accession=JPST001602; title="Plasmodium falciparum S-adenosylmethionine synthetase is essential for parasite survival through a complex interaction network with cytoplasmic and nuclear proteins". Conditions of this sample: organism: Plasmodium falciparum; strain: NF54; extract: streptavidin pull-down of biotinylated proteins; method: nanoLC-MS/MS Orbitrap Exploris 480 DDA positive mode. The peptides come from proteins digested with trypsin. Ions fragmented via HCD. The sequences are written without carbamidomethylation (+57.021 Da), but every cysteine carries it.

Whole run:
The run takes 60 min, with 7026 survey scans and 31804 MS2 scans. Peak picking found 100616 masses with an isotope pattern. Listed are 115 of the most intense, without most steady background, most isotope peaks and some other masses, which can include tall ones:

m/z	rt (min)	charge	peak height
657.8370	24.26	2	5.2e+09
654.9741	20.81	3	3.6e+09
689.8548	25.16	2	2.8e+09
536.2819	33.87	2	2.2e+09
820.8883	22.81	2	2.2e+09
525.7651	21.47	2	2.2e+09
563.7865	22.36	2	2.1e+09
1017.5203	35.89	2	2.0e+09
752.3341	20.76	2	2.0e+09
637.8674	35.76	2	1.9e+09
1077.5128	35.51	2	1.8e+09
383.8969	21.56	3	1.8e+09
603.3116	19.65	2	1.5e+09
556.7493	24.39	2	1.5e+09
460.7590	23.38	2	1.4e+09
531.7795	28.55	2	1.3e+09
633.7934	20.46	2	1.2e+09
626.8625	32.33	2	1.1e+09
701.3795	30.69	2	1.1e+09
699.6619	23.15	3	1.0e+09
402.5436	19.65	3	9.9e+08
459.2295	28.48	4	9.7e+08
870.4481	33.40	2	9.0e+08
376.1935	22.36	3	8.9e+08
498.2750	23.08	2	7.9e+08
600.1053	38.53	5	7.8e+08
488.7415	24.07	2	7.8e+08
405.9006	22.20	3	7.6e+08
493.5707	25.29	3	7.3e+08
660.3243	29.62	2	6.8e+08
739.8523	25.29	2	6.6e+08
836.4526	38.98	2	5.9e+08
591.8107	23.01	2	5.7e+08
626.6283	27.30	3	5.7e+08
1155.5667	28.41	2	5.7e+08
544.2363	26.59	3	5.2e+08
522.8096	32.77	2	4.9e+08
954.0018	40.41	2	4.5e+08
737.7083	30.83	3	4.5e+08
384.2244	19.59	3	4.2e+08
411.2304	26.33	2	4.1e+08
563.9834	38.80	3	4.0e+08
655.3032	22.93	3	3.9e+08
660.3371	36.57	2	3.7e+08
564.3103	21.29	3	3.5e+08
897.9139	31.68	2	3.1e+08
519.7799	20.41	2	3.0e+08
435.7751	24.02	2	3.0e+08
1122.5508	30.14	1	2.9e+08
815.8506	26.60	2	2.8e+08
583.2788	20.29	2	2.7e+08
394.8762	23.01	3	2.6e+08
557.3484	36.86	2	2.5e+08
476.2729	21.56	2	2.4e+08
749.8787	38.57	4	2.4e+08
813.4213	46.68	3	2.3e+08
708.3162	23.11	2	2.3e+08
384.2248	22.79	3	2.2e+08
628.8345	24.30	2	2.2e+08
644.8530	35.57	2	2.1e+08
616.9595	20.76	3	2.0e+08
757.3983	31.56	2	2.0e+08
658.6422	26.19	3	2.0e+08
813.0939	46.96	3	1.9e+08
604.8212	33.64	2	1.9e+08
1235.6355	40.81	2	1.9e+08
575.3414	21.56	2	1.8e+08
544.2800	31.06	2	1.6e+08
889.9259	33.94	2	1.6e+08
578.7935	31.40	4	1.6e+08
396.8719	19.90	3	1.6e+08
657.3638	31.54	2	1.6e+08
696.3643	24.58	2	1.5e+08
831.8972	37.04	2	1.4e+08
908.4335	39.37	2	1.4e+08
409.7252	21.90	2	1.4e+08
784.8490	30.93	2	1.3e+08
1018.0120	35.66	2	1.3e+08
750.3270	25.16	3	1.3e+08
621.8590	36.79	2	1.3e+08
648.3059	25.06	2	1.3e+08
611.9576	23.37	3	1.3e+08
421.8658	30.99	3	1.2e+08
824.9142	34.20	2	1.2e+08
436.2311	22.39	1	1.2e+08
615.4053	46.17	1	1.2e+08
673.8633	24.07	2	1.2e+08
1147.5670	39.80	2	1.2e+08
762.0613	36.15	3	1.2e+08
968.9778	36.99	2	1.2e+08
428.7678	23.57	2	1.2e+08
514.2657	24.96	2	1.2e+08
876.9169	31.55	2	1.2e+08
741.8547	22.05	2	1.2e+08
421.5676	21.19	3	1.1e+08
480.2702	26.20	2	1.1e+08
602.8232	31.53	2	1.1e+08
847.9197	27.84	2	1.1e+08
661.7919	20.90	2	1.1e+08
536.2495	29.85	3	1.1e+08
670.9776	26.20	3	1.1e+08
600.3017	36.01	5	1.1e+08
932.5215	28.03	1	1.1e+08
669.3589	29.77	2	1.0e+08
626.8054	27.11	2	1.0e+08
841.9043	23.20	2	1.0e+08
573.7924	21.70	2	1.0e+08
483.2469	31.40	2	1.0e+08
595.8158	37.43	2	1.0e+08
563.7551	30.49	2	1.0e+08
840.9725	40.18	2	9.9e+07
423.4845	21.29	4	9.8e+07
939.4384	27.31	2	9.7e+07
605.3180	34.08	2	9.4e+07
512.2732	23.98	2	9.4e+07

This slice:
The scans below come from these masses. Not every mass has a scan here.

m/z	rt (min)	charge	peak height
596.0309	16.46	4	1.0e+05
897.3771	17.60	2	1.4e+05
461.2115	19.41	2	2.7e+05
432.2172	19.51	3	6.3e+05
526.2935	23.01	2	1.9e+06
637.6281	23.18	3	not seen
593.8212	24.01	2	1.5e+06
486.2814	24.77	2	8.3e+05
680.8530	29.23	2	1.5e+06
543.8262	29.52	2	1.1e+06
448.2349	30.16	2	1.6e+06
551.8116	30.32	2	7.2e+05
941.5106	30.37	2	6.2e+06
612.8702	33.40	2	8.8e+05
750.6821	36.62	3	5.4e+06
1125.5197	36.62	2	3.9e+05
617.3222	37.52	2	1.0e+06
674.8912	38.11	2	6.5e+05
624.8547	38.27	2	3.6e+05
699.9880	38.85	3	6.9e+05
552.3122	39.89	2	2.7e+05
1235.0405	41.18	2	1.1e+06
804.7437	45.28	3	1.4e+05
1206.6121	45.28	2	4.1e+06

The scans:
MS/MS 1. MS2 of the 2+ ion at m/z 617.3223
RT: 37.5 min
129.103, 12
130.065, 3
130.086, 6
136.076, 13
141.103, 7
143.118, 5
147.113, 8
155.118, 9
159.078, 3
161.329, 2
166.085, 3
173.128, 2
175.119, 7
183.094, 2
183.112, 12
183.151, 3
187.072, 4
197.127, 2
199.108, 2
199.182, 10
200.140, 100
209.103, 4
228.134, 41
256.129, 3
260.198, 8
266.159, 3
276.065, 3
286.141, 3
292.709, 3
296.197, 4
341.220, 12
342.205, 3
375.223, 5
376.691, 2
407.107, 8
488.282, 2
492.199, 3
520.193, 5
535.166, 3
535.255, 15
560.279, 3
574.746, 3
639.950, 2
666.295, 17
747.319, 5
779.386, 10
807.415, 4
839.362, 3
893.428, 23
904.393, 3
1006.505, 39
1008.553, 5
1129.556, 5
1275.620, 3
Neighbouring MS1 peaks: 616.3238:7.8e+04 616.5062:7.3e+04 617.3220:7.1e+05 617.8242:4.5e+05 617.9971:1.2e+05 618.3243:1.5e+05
Top candidate: NILNIMCDIK (confidence 99%)
Peak annotations: 147.113: y_1, 260.198: y_2, 375.223: y_3, 535.255: y_4, 666.295: y_5, 779.386: y_6, 893.428: y_7, 1006.505: y_8, 228.134: b_2, 341.220: b_3, 129.103: y_1-H2O, 130.086: y_1-NH3, 200.140: a_2, 276.065: internal CD, 407.107: internal MCD, 520.193: internal IMCD

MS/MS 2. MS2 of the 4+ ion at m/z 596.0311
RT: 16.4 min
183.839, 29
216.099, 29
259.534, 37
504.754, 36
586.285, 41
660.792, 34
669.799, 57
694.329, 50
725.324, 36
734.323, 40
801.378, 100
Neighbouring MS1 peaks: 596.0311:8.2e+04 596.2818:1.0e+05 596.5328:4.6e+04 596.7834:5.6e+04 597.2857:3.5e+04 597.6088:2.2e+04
Top candidate: KNEVDTNIESNENSIHESGHK (confidence 90%)
Peak annotations: 694.329: y_6, 504.754: y_9(2+), 669.799: y_12(2+), 734.323: y_13(2+), 586.285: b_5, 801.378: b_7, 660.792: y_12-H2O(2+), 725.324: y_13-H2O(2+), 216.099: internal TN

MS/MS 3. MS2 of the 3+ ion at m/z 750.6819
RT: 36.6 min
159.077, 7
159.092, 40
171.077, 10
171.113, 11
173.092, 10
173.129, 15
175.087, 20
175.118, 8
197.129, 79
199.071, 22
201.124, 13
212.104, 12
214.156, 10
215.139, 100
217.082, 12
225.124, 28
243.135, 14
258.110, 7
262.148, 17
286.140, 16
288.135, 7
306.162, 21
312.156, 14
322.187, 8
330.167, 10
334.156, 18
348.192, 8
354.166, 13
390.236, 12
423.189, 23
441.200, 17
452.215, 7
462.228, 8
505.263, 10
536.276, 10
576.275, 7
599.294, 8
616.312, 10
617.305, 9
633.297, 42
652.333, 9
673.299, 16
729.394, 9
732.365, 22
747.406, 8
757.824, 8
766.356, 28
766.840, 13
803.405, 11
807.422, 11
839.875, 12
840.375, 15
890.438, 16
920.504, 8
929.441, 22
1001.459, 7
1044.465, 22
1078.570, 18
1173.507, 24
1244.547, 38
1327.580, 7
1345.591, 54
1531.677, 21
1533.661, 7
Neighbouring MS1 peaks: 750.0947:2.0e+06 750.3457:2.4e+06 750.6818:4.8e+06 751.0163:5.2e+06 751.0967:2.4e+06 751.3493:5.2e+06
Top candidate: EIESLFWTAEDYNFDKDK (confidence 99%)
Peak annotations: 390.236: y_3, 505.263: y_4, 652.333: y_5, 929.441: y_7, 1044.465: y_8, 1173.507: y_9, 1244.547: y_10, 1345.591: y_11, 673.299: y_11(2+), 1531.677: y_12, 839.875: y_13(2+), 243.135: b_2, 1327.580: y_11-H2O, 757.824: y_12-NH3(2+), 225.124: b_2-H2O, 354.166: b_3-H2O, 441.200: b_4-H2O, 215.139: a_2, 173.092: internal TA, 173.129: internal SL-CO, 199.071: internal ES-H2O, 201.124: internal SL, 217.082: internal ES, 288.135: internal WT, 306.162: internal FW-CO, 312.156: internal IES-H2O, 330.167: internal IES, 334.156: internal FW, 348.192: internal SLF, 159.092: imm W, 840.375: y_13(2+) 13C

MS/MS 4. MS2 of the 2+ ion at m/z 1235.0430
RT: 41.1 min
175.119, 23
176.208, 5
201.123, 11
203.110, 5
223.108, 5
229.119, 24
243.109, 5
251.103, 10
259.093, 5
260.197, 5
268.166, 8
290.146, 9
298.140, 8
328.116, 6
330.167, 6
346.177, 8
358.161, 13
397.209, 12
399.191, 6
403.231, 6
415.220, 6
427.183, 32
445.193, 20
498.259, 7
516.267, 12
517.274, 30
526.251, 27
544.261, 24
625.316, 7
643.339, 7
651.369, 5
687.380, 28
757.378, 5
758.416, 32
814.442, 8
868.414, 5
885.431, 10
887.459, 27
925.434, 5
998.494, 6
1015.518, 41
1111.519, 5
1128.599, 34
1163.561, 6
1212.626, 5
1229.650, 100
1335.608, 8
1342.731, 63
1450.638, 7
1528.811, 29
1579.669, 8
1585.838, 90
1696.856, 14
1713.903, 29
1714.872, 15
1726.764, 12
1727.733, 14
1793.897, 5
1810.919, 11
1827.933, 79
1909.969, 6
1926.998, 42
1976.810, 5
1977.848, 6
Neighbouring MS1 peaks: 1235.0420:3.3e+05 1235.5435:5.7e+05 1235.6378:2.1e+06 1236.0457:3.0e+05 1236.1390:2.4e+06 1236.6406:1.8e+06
Top candidate: YSIESYFEDGDSFDYYEVLK (confidence 90%)
Peak annotations: 260.197: y_2, 651.369: y_5, 814.442: y_6, 1163.561: y_9, 1335.608: y_11, 1450.638: y_12, 1579.669: y_13, 1726.764: y_14, 1976.810: y_16, 251.103: b_2, 346.177: b_3-H2O, 223.108: a_2
Apparently also in the isolation window: VEESVVNQGWITLQEAGINLDR (2+, m/z 1235.64): 175.119: y_1, 229.119: b_2, 290.146: y_2, 358.161: b_3, 403.231: y_3, 445.193: b_4, 517.274: y_4, 544.261: b_5, 687.380: y_6, 758.416: y_7, 885.431: b_8, 887.459: y_8, 1015.518: y_9, 1128.599: y_10, 1229.650: y_11, 1342.731: y_12, 1528.811: y_13, 1585.838: y_14, 1827.933: y_16, 1926.998: y_17

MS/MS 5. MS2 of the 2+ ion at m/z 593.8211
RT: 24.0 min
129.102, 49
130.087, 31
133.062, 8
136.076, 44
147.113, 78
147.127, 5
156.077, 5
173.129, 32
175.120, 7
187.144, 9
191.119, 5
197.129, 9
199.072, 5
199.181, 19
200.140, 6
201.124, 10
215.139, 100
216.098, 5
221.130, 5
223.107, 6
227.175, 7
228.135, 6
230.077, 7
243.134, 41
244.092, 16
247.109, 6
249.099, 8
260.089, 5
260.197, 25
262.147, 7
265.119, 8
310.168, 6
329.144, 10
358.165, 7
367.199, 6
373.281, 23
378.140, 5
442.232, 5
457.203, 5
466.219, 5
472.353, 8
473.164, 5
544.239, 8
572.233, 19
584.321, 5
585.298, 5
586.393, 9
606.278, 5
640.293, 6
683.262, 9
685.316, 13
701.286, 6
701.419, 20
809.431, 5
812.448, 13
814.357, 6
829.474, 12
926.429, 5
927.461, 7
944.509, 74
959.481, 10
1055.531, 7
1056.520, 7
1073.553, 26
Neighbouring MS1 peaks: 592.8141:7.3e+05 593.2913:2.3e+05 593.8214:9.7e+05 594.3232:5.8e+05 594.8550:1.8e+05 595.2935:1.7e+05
Top candidate: LEDQDNVLIK (confidence 99%)
Peak annotations: 147.113: y_1, 260.197: y_2, 373.281: y_3, 472.353: y_4, 586.393: y_5, 701.419: y_6, 829.474: y_7, 944.509: y_8, 1073.553: y_9, 243.134: b_2, 358.165: b_3, 814.357: b_7, 129.102: y_1-H2O, 130.087: y_1-NH3, 812.448: y_7-NH3, 1055.531: y_9-H2O, 1056.520: y_9-NH3, 215.139: a_2, 199.181: internal LI-CO, 216.098: internal DQ-CO, 227.175: internal LI, 230.077: internal DN, 244.092: internal DQ, 329.144: internal DNV, 442.232: internal DNVL, 457.203: internal QDNV, 473.164: internal DQDN

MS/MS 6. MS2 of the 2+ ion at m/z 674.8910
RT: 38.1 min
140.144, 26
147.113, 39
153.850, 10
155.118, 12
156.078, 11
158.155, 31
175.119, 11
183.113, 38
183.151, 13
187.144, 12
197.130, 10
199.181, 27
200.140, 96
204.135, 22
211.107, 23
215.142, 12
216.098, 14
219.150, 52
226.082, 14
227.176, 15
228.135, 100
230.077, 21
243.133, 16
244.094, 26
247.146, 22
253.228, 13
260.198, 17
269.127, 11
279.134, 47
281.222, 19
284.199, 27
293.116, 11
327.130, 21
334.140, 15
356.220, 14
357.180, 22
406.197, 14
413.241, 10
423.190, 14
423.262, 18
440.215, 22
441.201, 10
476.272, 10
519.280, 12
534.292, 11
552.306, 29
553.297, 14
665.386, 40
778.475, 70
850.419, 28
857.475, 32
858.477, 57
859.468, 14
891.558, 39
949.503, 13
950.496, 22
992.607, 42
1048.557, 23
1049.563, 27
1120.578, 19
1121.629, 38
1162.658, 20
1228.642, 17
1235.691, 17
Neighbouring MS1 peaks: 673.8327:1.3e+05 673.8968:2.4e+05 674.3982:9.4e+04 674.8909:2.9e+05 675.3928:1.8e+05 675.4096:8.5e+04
Top candidate: INETIIIEYLK (confidence 99%)
Peak annotations: 147.113: y_1, 260.198: y_2, 423.262: y_3, 552.306: y_4, 665.386: y_5, 778.475: y_6, 891.558: y_7, 992.607: y_8, 1235.691: y_10, 228.135: b_2, 357.180: b_3, 534.292: y_4-H2O, 211.107: b_2-NH3, 440.215: b_4-H2O, 441.201: b_4-NH3, 553.297: b_5-H2O, 200.140: a_2, 187.144: internal TI-CO, 197.130: internal TI-H2O, 199.181: internal II-CO, 215.142: internal TI, 216.098: internal NE-CO, 226.082: internal NE-H2O, 227.176: internal II, 243.133: internal IE, 244.094: internal NE, 293.116: internal EY, 356.220: internal IIE, 406.197: internal IEY, 519.280: internal IIEY

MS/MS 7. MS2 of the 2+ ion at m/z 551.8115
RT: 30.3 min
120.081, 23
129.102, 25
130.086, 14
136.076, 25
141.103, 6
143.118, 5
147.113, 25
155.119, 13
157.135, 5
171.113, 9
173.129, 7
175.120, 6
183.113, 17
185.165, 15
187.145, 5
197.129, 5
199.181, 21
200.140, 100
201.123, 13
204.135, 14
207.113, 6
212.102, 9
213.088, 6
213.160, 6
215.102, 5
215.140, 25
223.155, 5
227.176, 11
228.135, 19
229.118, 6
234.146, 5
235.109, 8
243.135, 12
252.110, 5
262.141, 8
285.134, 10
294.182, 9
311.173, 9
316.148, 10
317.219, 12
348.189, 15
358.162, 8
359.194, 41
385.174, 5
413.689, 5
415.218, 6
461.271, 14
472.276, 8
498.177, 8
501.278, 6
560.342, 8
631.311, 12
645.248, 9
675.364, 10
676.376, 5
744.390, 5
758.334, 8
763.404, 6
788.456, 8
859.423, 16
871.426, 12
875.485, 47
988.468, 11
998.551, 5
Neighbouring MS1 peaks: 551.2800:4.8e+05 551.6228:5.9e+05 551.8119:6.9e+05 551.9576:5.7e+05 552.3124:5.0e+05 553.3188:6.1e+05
Top candidate: NISLDVLNSK (confidence 99%)
Peak annotations: 147.113: y_1, 234.146: y_2, 348.189: y_3, 461.271: y_4, 560.342: y_5, 675.364: y_6, 788.456: y_7, 875.485: y_8, 228.135: b_2, 129.102: y_1-H2O, 130.086: y_1-NH3, 200.140: a_2, 316.148: internal SLD, 415.218: internal SLDV
Apparently also in the isolation window: IEDISSYFK (2+, m/z 551.28): 243.135: b_2, 294.182: y_2, 358.162: b_3, 631.311: y_5, 744.390: y_6, 859.423: y_7, 988.468: y_8

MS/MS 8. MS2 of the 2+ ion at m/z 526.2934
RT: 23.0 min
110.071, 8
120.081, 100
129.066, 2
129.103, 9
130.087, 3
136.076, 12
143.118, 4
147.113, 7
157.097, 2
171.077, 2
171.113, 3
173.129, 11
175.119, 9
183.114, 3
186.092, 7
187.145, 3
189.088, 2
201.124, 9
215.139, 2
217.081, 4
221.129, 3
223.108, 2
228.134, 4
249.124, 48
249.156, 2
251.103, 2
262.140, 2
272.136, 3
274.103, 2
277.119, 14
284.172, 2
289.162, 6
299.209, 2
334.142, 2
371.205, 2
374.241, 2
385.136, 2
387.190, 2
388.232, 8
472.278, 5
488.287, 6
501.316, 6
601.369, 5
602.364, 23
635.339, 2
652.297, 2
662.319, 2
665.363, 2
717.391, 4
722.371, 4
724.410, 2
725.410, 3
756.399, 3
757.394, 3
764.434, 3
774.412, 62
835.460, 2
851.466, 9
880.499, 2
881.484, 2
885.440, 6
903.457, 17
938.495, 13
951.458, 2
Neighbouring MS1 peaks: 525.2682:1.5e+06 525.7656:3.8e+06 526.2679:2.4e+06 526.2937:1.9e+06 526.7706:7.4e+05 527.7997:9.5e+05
Top candidate: ISSYINNIK (confidence 99%)
Peak annotations: 147.113: y_1, 374.241: y_3, 488.287: y_4, 601.369: y_5, 764.434: y_6, 851.466: y_7, 938.495: y_8, 201.124: b_2, 129.103: y_1-H2O, 130.087: y_1-NH3, 183.114: b_2-H2O, 173.129: a_2, 136.076: imm Y
Apparently also in the isolation window: FEGDTLVNR (2+, m/z 525.77): 175.119: y_1, 277.119: b_2, 289.162: y_2, 334.142: b_3, 388.232: y_3, 501.316: y_4, 602.364: y_5, 717.391: y_6, 774.412: y_7, 903.457: y_8

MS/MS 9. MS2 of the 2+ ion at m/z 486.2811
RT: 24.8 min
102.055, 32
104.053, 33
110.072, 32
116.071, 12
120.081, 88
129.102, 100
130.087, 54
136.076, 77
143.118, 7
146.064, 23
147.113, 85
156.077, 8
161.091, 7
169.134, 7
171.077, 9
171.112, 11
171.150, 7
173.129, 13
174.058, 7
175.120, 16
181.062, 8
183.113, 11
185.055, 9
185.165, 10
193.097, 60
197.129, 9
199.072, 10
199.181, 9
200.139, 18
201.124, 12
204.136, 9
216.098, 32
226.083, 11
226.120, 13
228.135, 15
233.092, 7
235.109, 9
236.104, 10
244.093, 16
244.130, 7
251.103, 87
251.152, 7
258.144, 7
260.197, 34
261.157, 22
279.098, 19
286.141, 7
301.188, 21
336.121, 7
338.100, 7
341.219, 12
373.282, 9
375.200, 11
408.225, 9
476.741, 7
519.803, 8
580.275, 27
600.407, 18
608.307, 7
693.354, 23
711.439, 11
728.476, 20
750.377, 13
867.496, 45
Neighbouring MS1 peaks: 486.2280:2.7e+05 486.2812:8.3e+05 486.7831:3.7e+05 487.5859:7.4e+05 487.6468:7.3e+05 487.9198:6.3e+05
Top candidate: NEQLNLIK (confidence 95%)
Peak annotations: 147.113: y_1, 260.197: y_2, 373.282: y_3, 600.407: y_5, 244.093: b_2, 129.102: y_1-H2O, 130.087: y_1-NH3, 711.439: y_6-NH3, 226.083: b_2-H2O, 216.098: a_2, 341.219: internal LNL, 102.055: imm E

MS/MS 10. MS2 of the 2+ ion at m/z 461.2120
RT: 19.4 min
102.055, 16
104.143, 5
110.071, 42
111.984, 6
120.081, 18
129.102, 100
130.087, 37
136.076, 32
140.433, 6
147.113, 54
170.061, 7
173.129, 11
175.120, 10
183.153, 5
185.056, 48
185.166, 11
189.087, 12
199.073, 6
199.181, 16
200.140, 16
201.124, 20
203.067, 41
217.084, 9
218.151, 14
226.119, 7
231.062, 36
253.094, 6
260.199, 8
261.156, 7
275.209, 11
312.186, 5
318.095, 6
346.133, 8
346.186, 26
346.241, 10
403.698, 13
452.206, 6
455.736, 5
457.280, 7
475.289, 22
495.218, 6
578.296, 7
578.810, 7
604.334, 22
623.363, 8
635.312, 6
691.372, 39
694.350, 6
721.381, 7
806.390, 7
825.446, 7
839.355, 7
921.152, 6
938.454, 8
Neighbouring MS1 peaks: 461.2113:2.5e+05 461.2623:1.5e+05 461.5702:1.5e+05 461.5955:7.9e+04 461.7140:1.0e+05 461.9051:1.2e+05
Top candidate: DDSEEAKK (confidence 99%)
Peak annotations: 147.113: y_1, 275.209: y_2, 346.241: y_3, 475.289: y_4, 604.334: y_5, 691.372: y_6, 346.186: y_6(2+), 806.390: y_7, 403.698: y_7(2+), 231.062: b_2, 318.095: b_3, 129.102: y_1-H2O, 130.087: y_1-NH3, 457.280: y_4-H2O, 203.067: a_2, 452.206: parent-H2O(2+), 102.055: imm E

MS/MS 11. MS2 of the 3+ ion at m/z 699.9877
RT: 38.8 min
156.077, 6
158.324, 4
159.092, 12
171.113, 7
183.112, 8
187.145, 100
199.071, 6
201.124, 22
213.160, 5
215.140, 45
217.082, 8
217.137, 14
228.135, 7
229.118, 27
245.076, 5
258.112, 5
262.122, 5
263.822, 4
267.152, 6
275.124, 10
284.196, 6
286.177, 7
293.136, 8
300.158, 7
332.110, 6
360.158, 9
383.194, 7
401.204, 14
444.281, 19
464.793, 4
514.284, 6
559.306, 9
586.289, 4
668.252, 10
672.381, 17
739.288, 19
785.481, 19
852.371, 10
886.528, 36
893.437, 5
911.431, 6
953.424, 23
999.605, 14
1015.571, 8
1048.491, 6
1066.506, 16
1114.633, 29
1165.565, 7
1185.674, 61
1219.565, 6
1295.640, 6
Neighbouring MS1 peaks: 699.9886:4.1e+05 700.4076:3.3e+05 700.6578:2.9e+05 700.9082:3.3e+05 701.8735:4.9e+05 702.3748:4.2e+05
Top candidate: IDMIDESEVLTIADEMHH (confidence 99%)
Peak annotations: 156.077: y_1, 293.136: y_2, 668.252: y_5, 739.288: y_6, 852.371: y_7, 953.424: y_8, 1066.506: y_9, 1165.565: y_10, 229.118: b_2, 360.158: b_3, 275.124: y_2-H2O, 1048.491: y_9-H2O, 201.124: a_2, 286.177: internal TIA, 300.158: internal IAD, 332.110: internal DES, 401.204: internal TIAD

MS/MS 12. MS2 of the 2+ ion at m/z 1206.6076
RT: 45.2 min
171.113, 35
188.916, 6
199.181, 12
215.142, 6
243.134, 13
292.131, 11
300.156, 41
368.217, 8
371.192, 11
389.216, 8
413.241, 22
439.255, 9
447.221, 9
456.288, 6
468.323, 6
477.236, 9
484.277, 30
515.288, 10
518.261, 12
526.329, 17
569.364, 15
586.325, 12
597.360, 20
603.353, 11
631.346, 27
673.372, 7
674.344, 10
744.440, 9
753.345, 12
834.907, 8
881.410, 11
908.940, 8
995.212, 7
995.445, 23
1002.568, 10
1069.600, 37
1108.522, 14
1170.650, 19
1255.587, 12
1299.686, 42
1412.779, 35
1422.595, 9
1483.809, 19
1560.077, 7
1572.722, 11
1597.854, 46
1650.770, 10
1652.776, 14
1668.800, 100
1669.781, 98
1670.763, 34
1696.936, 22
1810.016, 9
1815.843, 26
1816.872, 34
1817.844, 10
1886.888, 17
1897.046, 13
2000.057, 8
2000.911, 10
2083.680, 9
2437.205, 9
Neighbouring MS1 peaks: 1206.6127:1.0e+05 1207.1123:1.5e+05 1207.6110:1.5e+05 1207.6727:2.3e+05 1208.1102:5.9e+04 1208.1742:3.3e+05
Top candidate: GLEILAFPTSQFLNQEFDNTK (confidence 99%)
Peak annotations: 477.236: y_4, 753.345: y_6, 881.410: y_7, 995.445: y_8, 1108.522: y_9, 1255.587: y_10, 1668.800: y_14, 834.907: y_14(2+), 1815.843: y_15, 1886.888: y_16, 171.113: b_2, 300.156: b_3, 413.241: b_4, 526.329: b_5, 597.360: b_6, 744.440: b_7, 1650.770: y_14-H2O, 569.364: a_6

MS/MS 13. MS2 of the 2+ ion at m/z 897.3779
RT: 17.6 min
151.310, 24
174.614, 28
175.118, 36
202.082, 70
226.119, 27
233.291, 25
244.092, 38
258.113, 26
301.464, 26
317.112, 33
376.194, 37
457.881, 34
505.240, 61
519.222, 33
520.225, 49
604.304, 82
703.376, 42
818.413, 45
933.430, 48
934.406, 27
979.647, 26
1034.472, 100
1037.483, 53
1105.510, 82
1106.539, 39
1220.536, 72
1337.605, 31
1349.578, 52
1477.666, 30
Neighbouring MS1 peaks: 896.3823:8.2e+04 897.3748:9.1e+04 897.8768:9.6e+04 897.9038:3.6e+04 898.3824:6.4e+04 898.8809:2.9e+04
Top candidate: SNDQEDATDDVVENSR (confidence 99%)
Peak annotations: 175.118: y_1, 376.194: y_3, 505.240: y_4, 604.304: y_5, 703.376: y_6, 818.413: y_7, 933.430: y_8, 1034.472: y_9, 1105.510: y_10, 1220.536: y_11, 1349.578: y_12, 1477.666: y_13, 202.082: b_2, 317.112: b_3, 244.092: internal DQ

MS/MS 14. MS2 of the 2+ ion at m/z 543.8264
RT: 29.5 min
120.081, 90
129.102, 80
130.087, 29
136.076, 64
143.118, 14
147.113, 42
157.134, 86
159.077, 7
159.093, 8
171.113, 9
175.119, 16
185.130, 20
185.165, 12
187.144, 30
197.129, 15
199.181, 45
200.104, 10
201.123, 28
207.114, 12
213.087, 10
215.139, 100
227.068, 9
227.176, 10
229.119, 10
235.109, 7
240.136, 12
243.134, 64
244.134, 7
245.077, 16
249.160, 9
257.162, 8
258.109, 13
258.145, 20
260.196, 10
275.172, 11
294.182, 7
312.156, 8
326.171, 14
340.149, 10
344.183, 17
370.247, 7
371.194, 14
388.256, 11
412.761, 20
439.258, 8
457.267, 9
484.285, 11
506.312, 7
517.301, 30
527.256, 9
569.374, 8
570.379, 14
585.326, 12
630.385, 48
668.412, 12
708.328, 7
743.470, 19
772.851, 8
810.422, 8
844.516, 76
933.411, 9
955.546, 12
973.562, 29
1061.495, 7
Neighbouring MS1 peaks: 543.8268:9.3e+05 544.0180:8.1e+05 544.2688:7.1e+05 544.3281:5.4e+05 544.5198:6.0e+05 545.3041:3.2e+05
Top candidate: IETIIEQIK (confidence 99%)
Peak annotations: 147.113: y_1, 260.196: y_2, 388.256: y_3, 517.301: y_4, 630.385: y_5, 743.470: y_6, 844.516: y_7, 973.562: y_8, 243.134: b_2, 344.183: b_3, 457.267: b_4, 129.102: y_1-H2O, 130.087: y_1-NH3, 370.247: y_3-H2O, 955.546: y_8-H2O, 326.171: b_3-H2O, 439.258: b_4-H2O, 810.422: b_7-NH3, 215.139: a_2, 371.194: internal IEQ

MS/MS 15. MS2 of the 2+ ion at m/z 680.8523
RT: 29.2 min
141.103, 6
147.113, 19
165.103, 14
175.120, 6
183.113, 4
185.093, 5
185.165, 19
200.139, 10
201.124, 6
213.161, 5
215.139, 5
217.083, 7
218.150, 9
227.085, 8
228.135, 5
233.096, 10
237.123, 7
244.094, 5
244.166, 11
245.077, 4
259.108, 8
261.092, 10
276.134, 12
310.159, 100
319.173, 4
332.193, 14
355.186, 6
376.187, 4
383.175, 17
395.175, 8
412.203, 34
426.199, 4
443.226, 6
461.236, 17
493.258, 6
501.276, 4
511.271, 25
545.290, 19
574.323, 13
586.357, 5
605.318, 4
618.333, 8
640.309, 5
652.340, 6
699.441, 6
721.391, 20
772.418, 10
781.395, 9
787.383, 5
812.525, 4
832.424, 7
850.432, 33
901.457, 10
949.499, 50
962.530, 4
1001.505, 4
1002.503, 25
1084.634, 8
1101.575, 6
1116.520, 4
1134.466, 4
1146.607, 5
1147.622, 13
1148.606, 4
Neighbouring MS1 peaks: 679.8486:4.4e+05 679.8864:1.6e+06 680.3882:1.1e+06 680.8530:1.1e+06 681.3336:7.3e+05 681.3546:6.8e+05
Top candidate: GK[Biotin]VEFIENAK (confidence 90%)
Peak annotations: 147.113: y_1, 218.150: y_2, 332.193: y_3, 461.236: y_4, 574.323: y_5, 721.391: y_6, 850.432: y_7, 949.499: y_8, 652.340: y_9(2+), 412.203: b_2, 511.271: b_3, 640.309: b_4, 787.383: b_5, 200.139: y_2-H2O, 201.124: y_2-NH3, 443.226: y_4-H2O, 832.424: y_7-H2O, 395.175: b_2-NH3, 493.258: b_3-H2O, 376.187: internal VEF

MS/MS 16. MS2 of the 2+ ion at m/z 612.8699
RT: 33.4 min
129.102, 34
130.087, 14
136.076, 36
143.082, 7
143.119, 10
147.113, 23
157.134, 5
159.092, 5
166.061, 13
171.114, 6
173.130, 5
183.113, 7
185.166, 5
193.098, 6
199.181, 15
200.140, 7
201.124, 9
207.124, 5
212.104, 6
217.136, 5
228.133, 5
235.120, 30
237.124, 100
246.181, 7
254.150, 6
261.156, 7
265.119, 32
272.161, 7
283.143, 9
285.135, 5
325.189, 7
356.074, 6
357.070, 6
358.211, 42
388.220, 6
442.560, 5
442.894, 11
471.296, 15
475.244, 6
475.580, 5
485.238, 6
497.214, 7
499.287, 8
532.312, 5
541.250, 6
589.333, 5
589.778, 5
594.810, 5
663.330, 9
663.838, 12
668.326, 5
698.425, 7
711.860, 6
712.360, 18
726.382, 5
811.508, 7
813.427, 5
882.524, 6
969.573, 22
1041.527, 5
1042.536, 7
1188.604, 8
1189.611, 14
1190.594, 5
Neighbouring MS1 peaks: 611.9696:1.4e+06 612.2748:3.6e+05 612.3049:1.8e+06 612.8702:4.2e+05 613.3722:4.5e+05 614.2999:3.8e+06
Top candidate: AAISALNILPNK (confidence 99%)
Peak annotations: 147.113: y_1, 261.156: y_2, 358.211: y_3, 471.296: y_4, 698.425: y_6, 811.508: y_7, 969.573: y_9, 143.082: b_2, 129.102: y_1-H2O, 130.087: y_1-NH3, 325.189: b_4-H2O, 254.150: internal AIS-H2O, 272.161: internal AIS

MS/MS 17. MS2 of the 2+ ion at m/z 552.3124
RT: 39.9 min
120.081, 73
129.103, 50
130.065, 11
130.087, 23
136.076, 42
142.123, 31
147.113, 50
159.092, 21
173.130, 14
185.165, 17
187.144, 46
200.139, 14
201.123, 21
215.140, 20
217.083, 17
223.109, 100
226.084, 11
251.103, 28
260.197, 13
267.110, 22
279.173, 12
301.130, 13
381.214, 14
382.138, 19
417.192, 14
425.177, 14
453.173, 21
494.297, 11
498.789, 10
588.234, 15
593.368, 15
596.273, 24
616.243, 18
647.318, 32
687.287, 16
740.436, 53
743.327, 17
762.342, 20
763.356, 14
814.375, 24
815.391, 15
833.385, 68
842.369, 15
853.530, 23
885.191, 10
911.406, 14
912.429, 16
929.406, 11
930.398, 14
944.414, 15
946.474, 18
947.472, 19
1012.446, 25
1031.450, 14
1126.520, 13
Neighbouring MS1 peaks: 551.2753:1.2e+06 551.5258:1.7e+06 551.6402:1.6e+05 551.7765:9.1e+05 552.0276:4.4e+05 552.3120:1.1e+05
Top candidate: SYIFVSFLK (confidence 99%)
Peak annotations: 147.113: y_1, 260.197: y_2, 494.297: y_4, 593.368: y_5, 740.436: y_6, 853.530: y_7, 251.103: b_2, 129.103: y_1-H2O, 130.087: y_1-NH3, 223.109: a_2, 120.081: imm F, 136.076: imm Y
Apparently also in the isolation window: ITDLEHFAESLIADEHYAK (4+, m/z 551.28): 215.140: b_2, 381.214: y_3, 647.318: y_5, 762.342: y_6, 833.385: y_7

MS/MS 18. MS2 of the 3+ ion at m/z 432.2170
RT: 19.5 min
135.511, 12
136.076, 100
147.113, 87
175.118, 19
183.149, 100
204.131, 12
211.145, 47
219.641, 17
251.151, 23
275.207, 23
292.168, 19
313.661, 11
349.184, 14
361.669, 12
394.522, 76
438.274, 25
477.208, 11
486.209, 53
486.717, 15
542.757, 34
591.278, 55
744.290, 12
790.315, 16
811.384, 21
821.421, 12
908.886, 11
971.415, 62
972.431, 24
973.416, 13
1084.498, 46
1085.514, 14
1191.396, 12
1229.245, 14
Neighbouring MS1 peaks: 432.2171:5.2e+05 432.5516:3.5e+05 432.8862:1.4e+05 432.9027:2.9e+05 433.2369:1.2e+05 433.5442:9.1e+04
Top candidate: LPLCDEEYKK (confidence 99%)
Peak annotations: 147.113: y_1, 275.207: y_2, 438.274: y_3, 219.641: y_3(2+), 811.384: y_6, 971.415: y_7, 486.209: y_7(2+), 1084.498: y_8, 542.757: y_8(2+), 591.278: y_9(2+), 394.522: y_9(3+), 211.145: b_2, 477.208: y_7-H2O(2+), 183.149: a_2, 292.168: internal YK, 744.290: internal PLCDEE, 136.076: imm Y

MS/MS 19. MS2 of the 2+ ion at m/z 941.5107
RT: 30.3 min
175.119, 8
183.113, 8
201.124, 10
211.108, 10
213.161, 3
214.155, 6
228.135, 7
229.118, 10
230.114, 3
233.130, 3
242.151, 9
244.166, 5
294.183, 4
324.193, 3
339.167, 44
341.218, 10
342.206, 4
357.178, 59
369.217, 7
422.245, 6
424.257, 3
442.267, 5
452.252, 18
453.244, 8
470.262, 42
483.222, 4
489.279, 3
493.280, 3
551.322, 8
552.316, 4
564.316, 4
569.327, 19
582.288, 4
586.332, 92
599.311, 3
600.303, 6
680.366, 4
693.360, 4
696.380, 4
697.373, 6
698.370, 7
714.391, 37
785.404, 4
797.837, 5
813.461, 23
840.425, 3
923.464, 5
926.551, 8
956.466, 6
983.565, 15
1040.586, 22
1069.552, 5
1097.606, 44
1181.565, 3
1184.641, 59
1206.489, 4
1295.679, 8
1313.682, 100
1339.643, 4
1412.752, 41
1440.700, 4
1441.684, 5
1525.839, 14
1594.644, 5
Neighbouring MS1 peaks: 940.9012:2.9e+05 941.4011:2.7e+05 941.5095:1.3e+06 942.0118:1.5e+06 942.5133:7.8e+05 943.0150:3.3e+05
Top candidate: none found

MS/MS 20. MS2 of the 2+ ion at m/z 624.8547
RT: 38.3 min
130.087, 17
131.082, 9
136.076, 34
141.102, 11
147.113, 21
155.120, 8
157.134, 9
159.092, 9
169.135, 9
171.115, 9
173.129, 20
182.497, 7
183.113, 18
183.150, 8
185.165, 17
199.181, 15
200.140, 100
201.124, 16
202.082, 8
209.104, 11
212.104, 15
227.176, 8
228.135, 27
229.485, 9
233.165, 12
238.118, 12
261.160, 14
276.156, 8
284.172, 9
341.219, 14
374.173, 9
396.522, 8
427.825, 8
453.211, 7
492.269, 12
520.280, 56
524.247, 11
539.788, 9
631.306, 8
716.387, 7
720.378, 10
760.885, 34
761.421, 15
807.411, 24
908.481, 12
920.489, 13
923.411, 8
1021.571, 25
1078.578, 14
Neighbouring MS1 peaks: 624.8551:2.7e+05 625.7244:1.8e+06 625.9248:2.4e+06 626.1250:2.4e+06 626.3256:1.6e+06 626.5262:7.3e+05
Top candidate: NILFIQPFEK (confidence 99%)
Peak annotations: 147.113: y_1, 276.156: y_2, 520.280: y_4, 761.421: y_6, 1021.571: y_8, 228.135: b_2, 341.219: b_3, 130.087: y_1-NH3, 631.306: y_5-NH3, 200.140: a_2, 374.173: internal PFE

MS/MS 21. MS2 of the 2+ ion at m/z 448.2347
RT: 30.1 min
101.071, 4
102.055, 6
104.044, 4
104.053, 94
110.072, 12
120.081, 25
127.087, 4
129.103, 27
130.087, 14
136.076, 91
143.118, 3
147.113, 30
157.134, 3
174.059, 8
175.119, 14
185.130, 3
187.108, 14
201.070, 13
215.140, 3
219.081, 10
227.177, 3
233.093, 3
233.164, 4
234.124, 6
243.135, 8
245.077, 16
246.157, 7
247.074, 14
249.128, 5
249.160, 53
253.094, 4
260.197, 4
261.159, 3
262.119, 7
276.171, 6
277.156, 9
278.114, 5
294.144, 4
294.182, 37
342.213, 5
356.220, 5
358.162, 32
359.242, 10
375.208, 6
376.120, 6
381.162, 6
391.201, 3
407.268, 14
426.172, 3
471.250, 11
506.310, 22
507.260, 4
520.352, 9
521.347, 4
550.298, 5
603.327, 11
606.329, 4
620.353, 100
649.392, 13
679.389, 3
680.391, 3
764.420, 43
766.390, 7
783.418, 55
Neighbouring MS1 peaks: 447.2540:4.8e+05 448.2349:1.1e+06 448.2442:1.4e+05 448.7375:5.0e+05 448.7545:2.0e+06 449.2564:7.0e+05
Top candidate: MDELLFK (confidence 99%)
Peak annotations: 147.113: y_1, 294.182: y_2, 407.268: y_3, 520.352: y_4, 649.392: y_5, 764.420: y_6, 247.074: b_2, 376.120: b_3, 129.103: y_1-H2O, 130.087: y_1-NH3, 276.171: y_2-H2O, 277.156: y_2-NH3, 219.081: a_2, 356.220: internal ELL, 358.162: internal DEL, 102.055: imm E, 104.053: imm M, 120.081: imm F

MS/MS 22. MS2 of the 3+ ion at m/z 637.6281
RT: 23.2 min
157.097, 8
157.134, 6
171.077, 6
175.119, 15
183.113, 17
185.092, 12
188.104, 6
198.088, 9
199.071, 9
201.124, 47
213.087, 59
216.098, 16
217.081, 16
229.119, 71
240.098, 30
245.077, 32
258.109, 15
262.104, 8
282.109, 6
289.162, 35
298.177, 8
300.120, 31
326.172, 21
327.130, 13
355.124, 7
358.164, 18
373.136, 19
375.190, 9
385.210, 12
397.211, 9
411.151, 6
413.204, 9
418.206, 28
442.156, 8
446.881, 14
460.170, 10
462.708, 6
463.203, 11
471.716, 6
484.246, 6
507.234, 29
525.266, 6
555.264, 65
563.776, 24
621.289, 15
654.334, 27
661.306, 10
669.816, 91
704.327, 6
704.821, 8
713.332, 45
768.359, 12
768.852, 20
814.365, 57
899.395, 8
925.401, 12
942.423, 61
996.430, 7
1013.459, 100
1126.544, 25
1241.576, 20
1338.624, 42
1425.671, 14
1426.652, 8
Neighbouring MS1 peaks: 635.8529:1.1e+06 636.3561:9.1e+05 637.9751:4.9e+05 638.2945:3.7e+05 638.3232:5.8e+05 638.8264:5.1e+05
Top candidate: IDEQSPDIAQCVHENR (confidence 99%)
Peak annotations: 175.119: y_1, 289.162: y_2, 418.206: y_3, 555.264: y_4, 654.334: y_5, 814.365: y_6, 942.423: y_7, 471.716: y_7(2+), 1013.459: y_8, 507.234: y_8(2+), 1126.544: y_9, 563.776: y_9(2+), 1241.576: y_10, 621.289: y_10(2+), 1338.624: y_11, 669.816: y_11(2+), 713.332: y_12(2+), 899.395: y_15(2+), 229.119: b_2, 358.164: b_3, 925.401: y_7-NH3, 462.708: y_7-H2O(2+), 463.203: y_7-NH3(2+), 996.430: y_8-NH3, 661.306: y_11-NH3(2+), 704.327: y_12-H2O(2+), 704.821: y_12-NH3(2+), 768.359: y_13-H2O(2+), 768.852: y_13-NH3(2+), 201.124: a_2, 157.097: internal SP-CO, 185.092: internal SP, 188.104: internal QS-CO, 198.088: internal QS-H2O, 213.087: internal PD, 216.098: internal QS, 217.081: internal DE-CO, 240.098: internal EQ-H2O, 245.077: internal DE, 258.109: internal EQ, 282.109: internal SPD-H2O, 300.120: internal SPD, 326.172: internal PDI, 355.124: internal DEQ-H2O, 373.136: internal DEQ, 397.211: internal PDIA, 413.204: internal SPDI, 460.170: internal DEQS, 525.266: internal PDIAQ

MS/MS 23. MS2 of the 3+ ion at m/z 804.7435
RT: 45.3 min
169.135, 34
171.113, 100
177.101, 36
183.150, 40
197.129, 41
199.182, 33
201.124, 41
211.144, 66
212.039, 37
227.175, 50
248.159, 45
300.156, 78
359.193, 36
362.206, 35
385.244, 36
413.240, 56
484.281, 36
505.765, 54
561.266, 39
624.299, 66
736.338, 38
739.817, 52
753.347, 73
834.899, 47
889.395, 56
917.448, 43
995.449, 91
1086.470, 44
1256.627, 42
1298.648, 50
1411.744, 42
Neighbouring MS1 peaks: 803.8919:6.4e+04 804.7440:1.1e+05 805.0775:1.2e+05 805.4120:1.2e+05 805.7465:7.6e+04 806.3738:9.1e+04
Same neutral mass as scan 12, in a different charge state and at about the same time. The peaks in common include that scan's b_2, b_3, b_4, y_6, y_8 and y_14(2+).
Top candidate: GLEILAFPTSQFLNQEFDNTK (confidence 90%)
Peak annotations: 248.159: y_2, 362.206: y_3, 624.299: y_5, 753.347: y_6, 995.449: y_8, 834.899: y_14(2+), 171.113: b_2, 300.156: b_3, 413.240: b_4, 385.244: a_4, 561.266: internal PTSQF

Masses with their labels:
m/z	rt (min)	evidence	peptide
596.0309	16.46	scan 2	KNEVDTNIESNENSIHESGHK
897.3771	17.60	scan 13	SNDQEDATDDVVENSR
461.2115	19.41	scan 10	DDSEEAKK
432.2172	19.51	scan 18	LPLCDEEYKK
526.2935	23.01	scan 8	ISSYINNIK
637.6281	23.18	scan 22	IDEQSPDIAQCVHENR
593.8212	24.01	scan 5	LEDQDNVLIK
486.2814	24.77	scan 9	NEQLNLIK
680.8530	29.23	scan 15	GK[Biotin]VEFIENAK
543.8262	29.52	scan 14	IETIIEQIK
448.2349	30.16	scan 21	MDELLFK
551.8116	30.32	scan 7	NISLDVLNSK
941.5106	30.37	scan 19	unassigned
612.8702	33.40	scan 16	AAISALNILPNK
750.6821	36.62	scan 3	EIESLFWTAEDYNFDKDK
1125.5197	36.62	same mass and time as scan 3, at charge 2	EIESLFWTAEDYNFDKDK
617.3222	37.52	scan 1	NILNIMCDIK
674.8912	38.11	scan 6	INETIIIEYLK
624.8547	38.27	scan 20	NILFIQPFEK
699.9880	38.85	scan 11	IDMIDESEVLTIADEMHH
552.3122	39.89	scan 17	SYIFVSFLK
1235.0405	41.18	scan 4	YSIESYFEDGDSFDYYEVLK
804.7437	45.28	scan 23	GLEILAFPTSQFLNQEFDNTK
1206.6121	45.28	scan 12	GLEILAFPTSQFLNQEFDNTK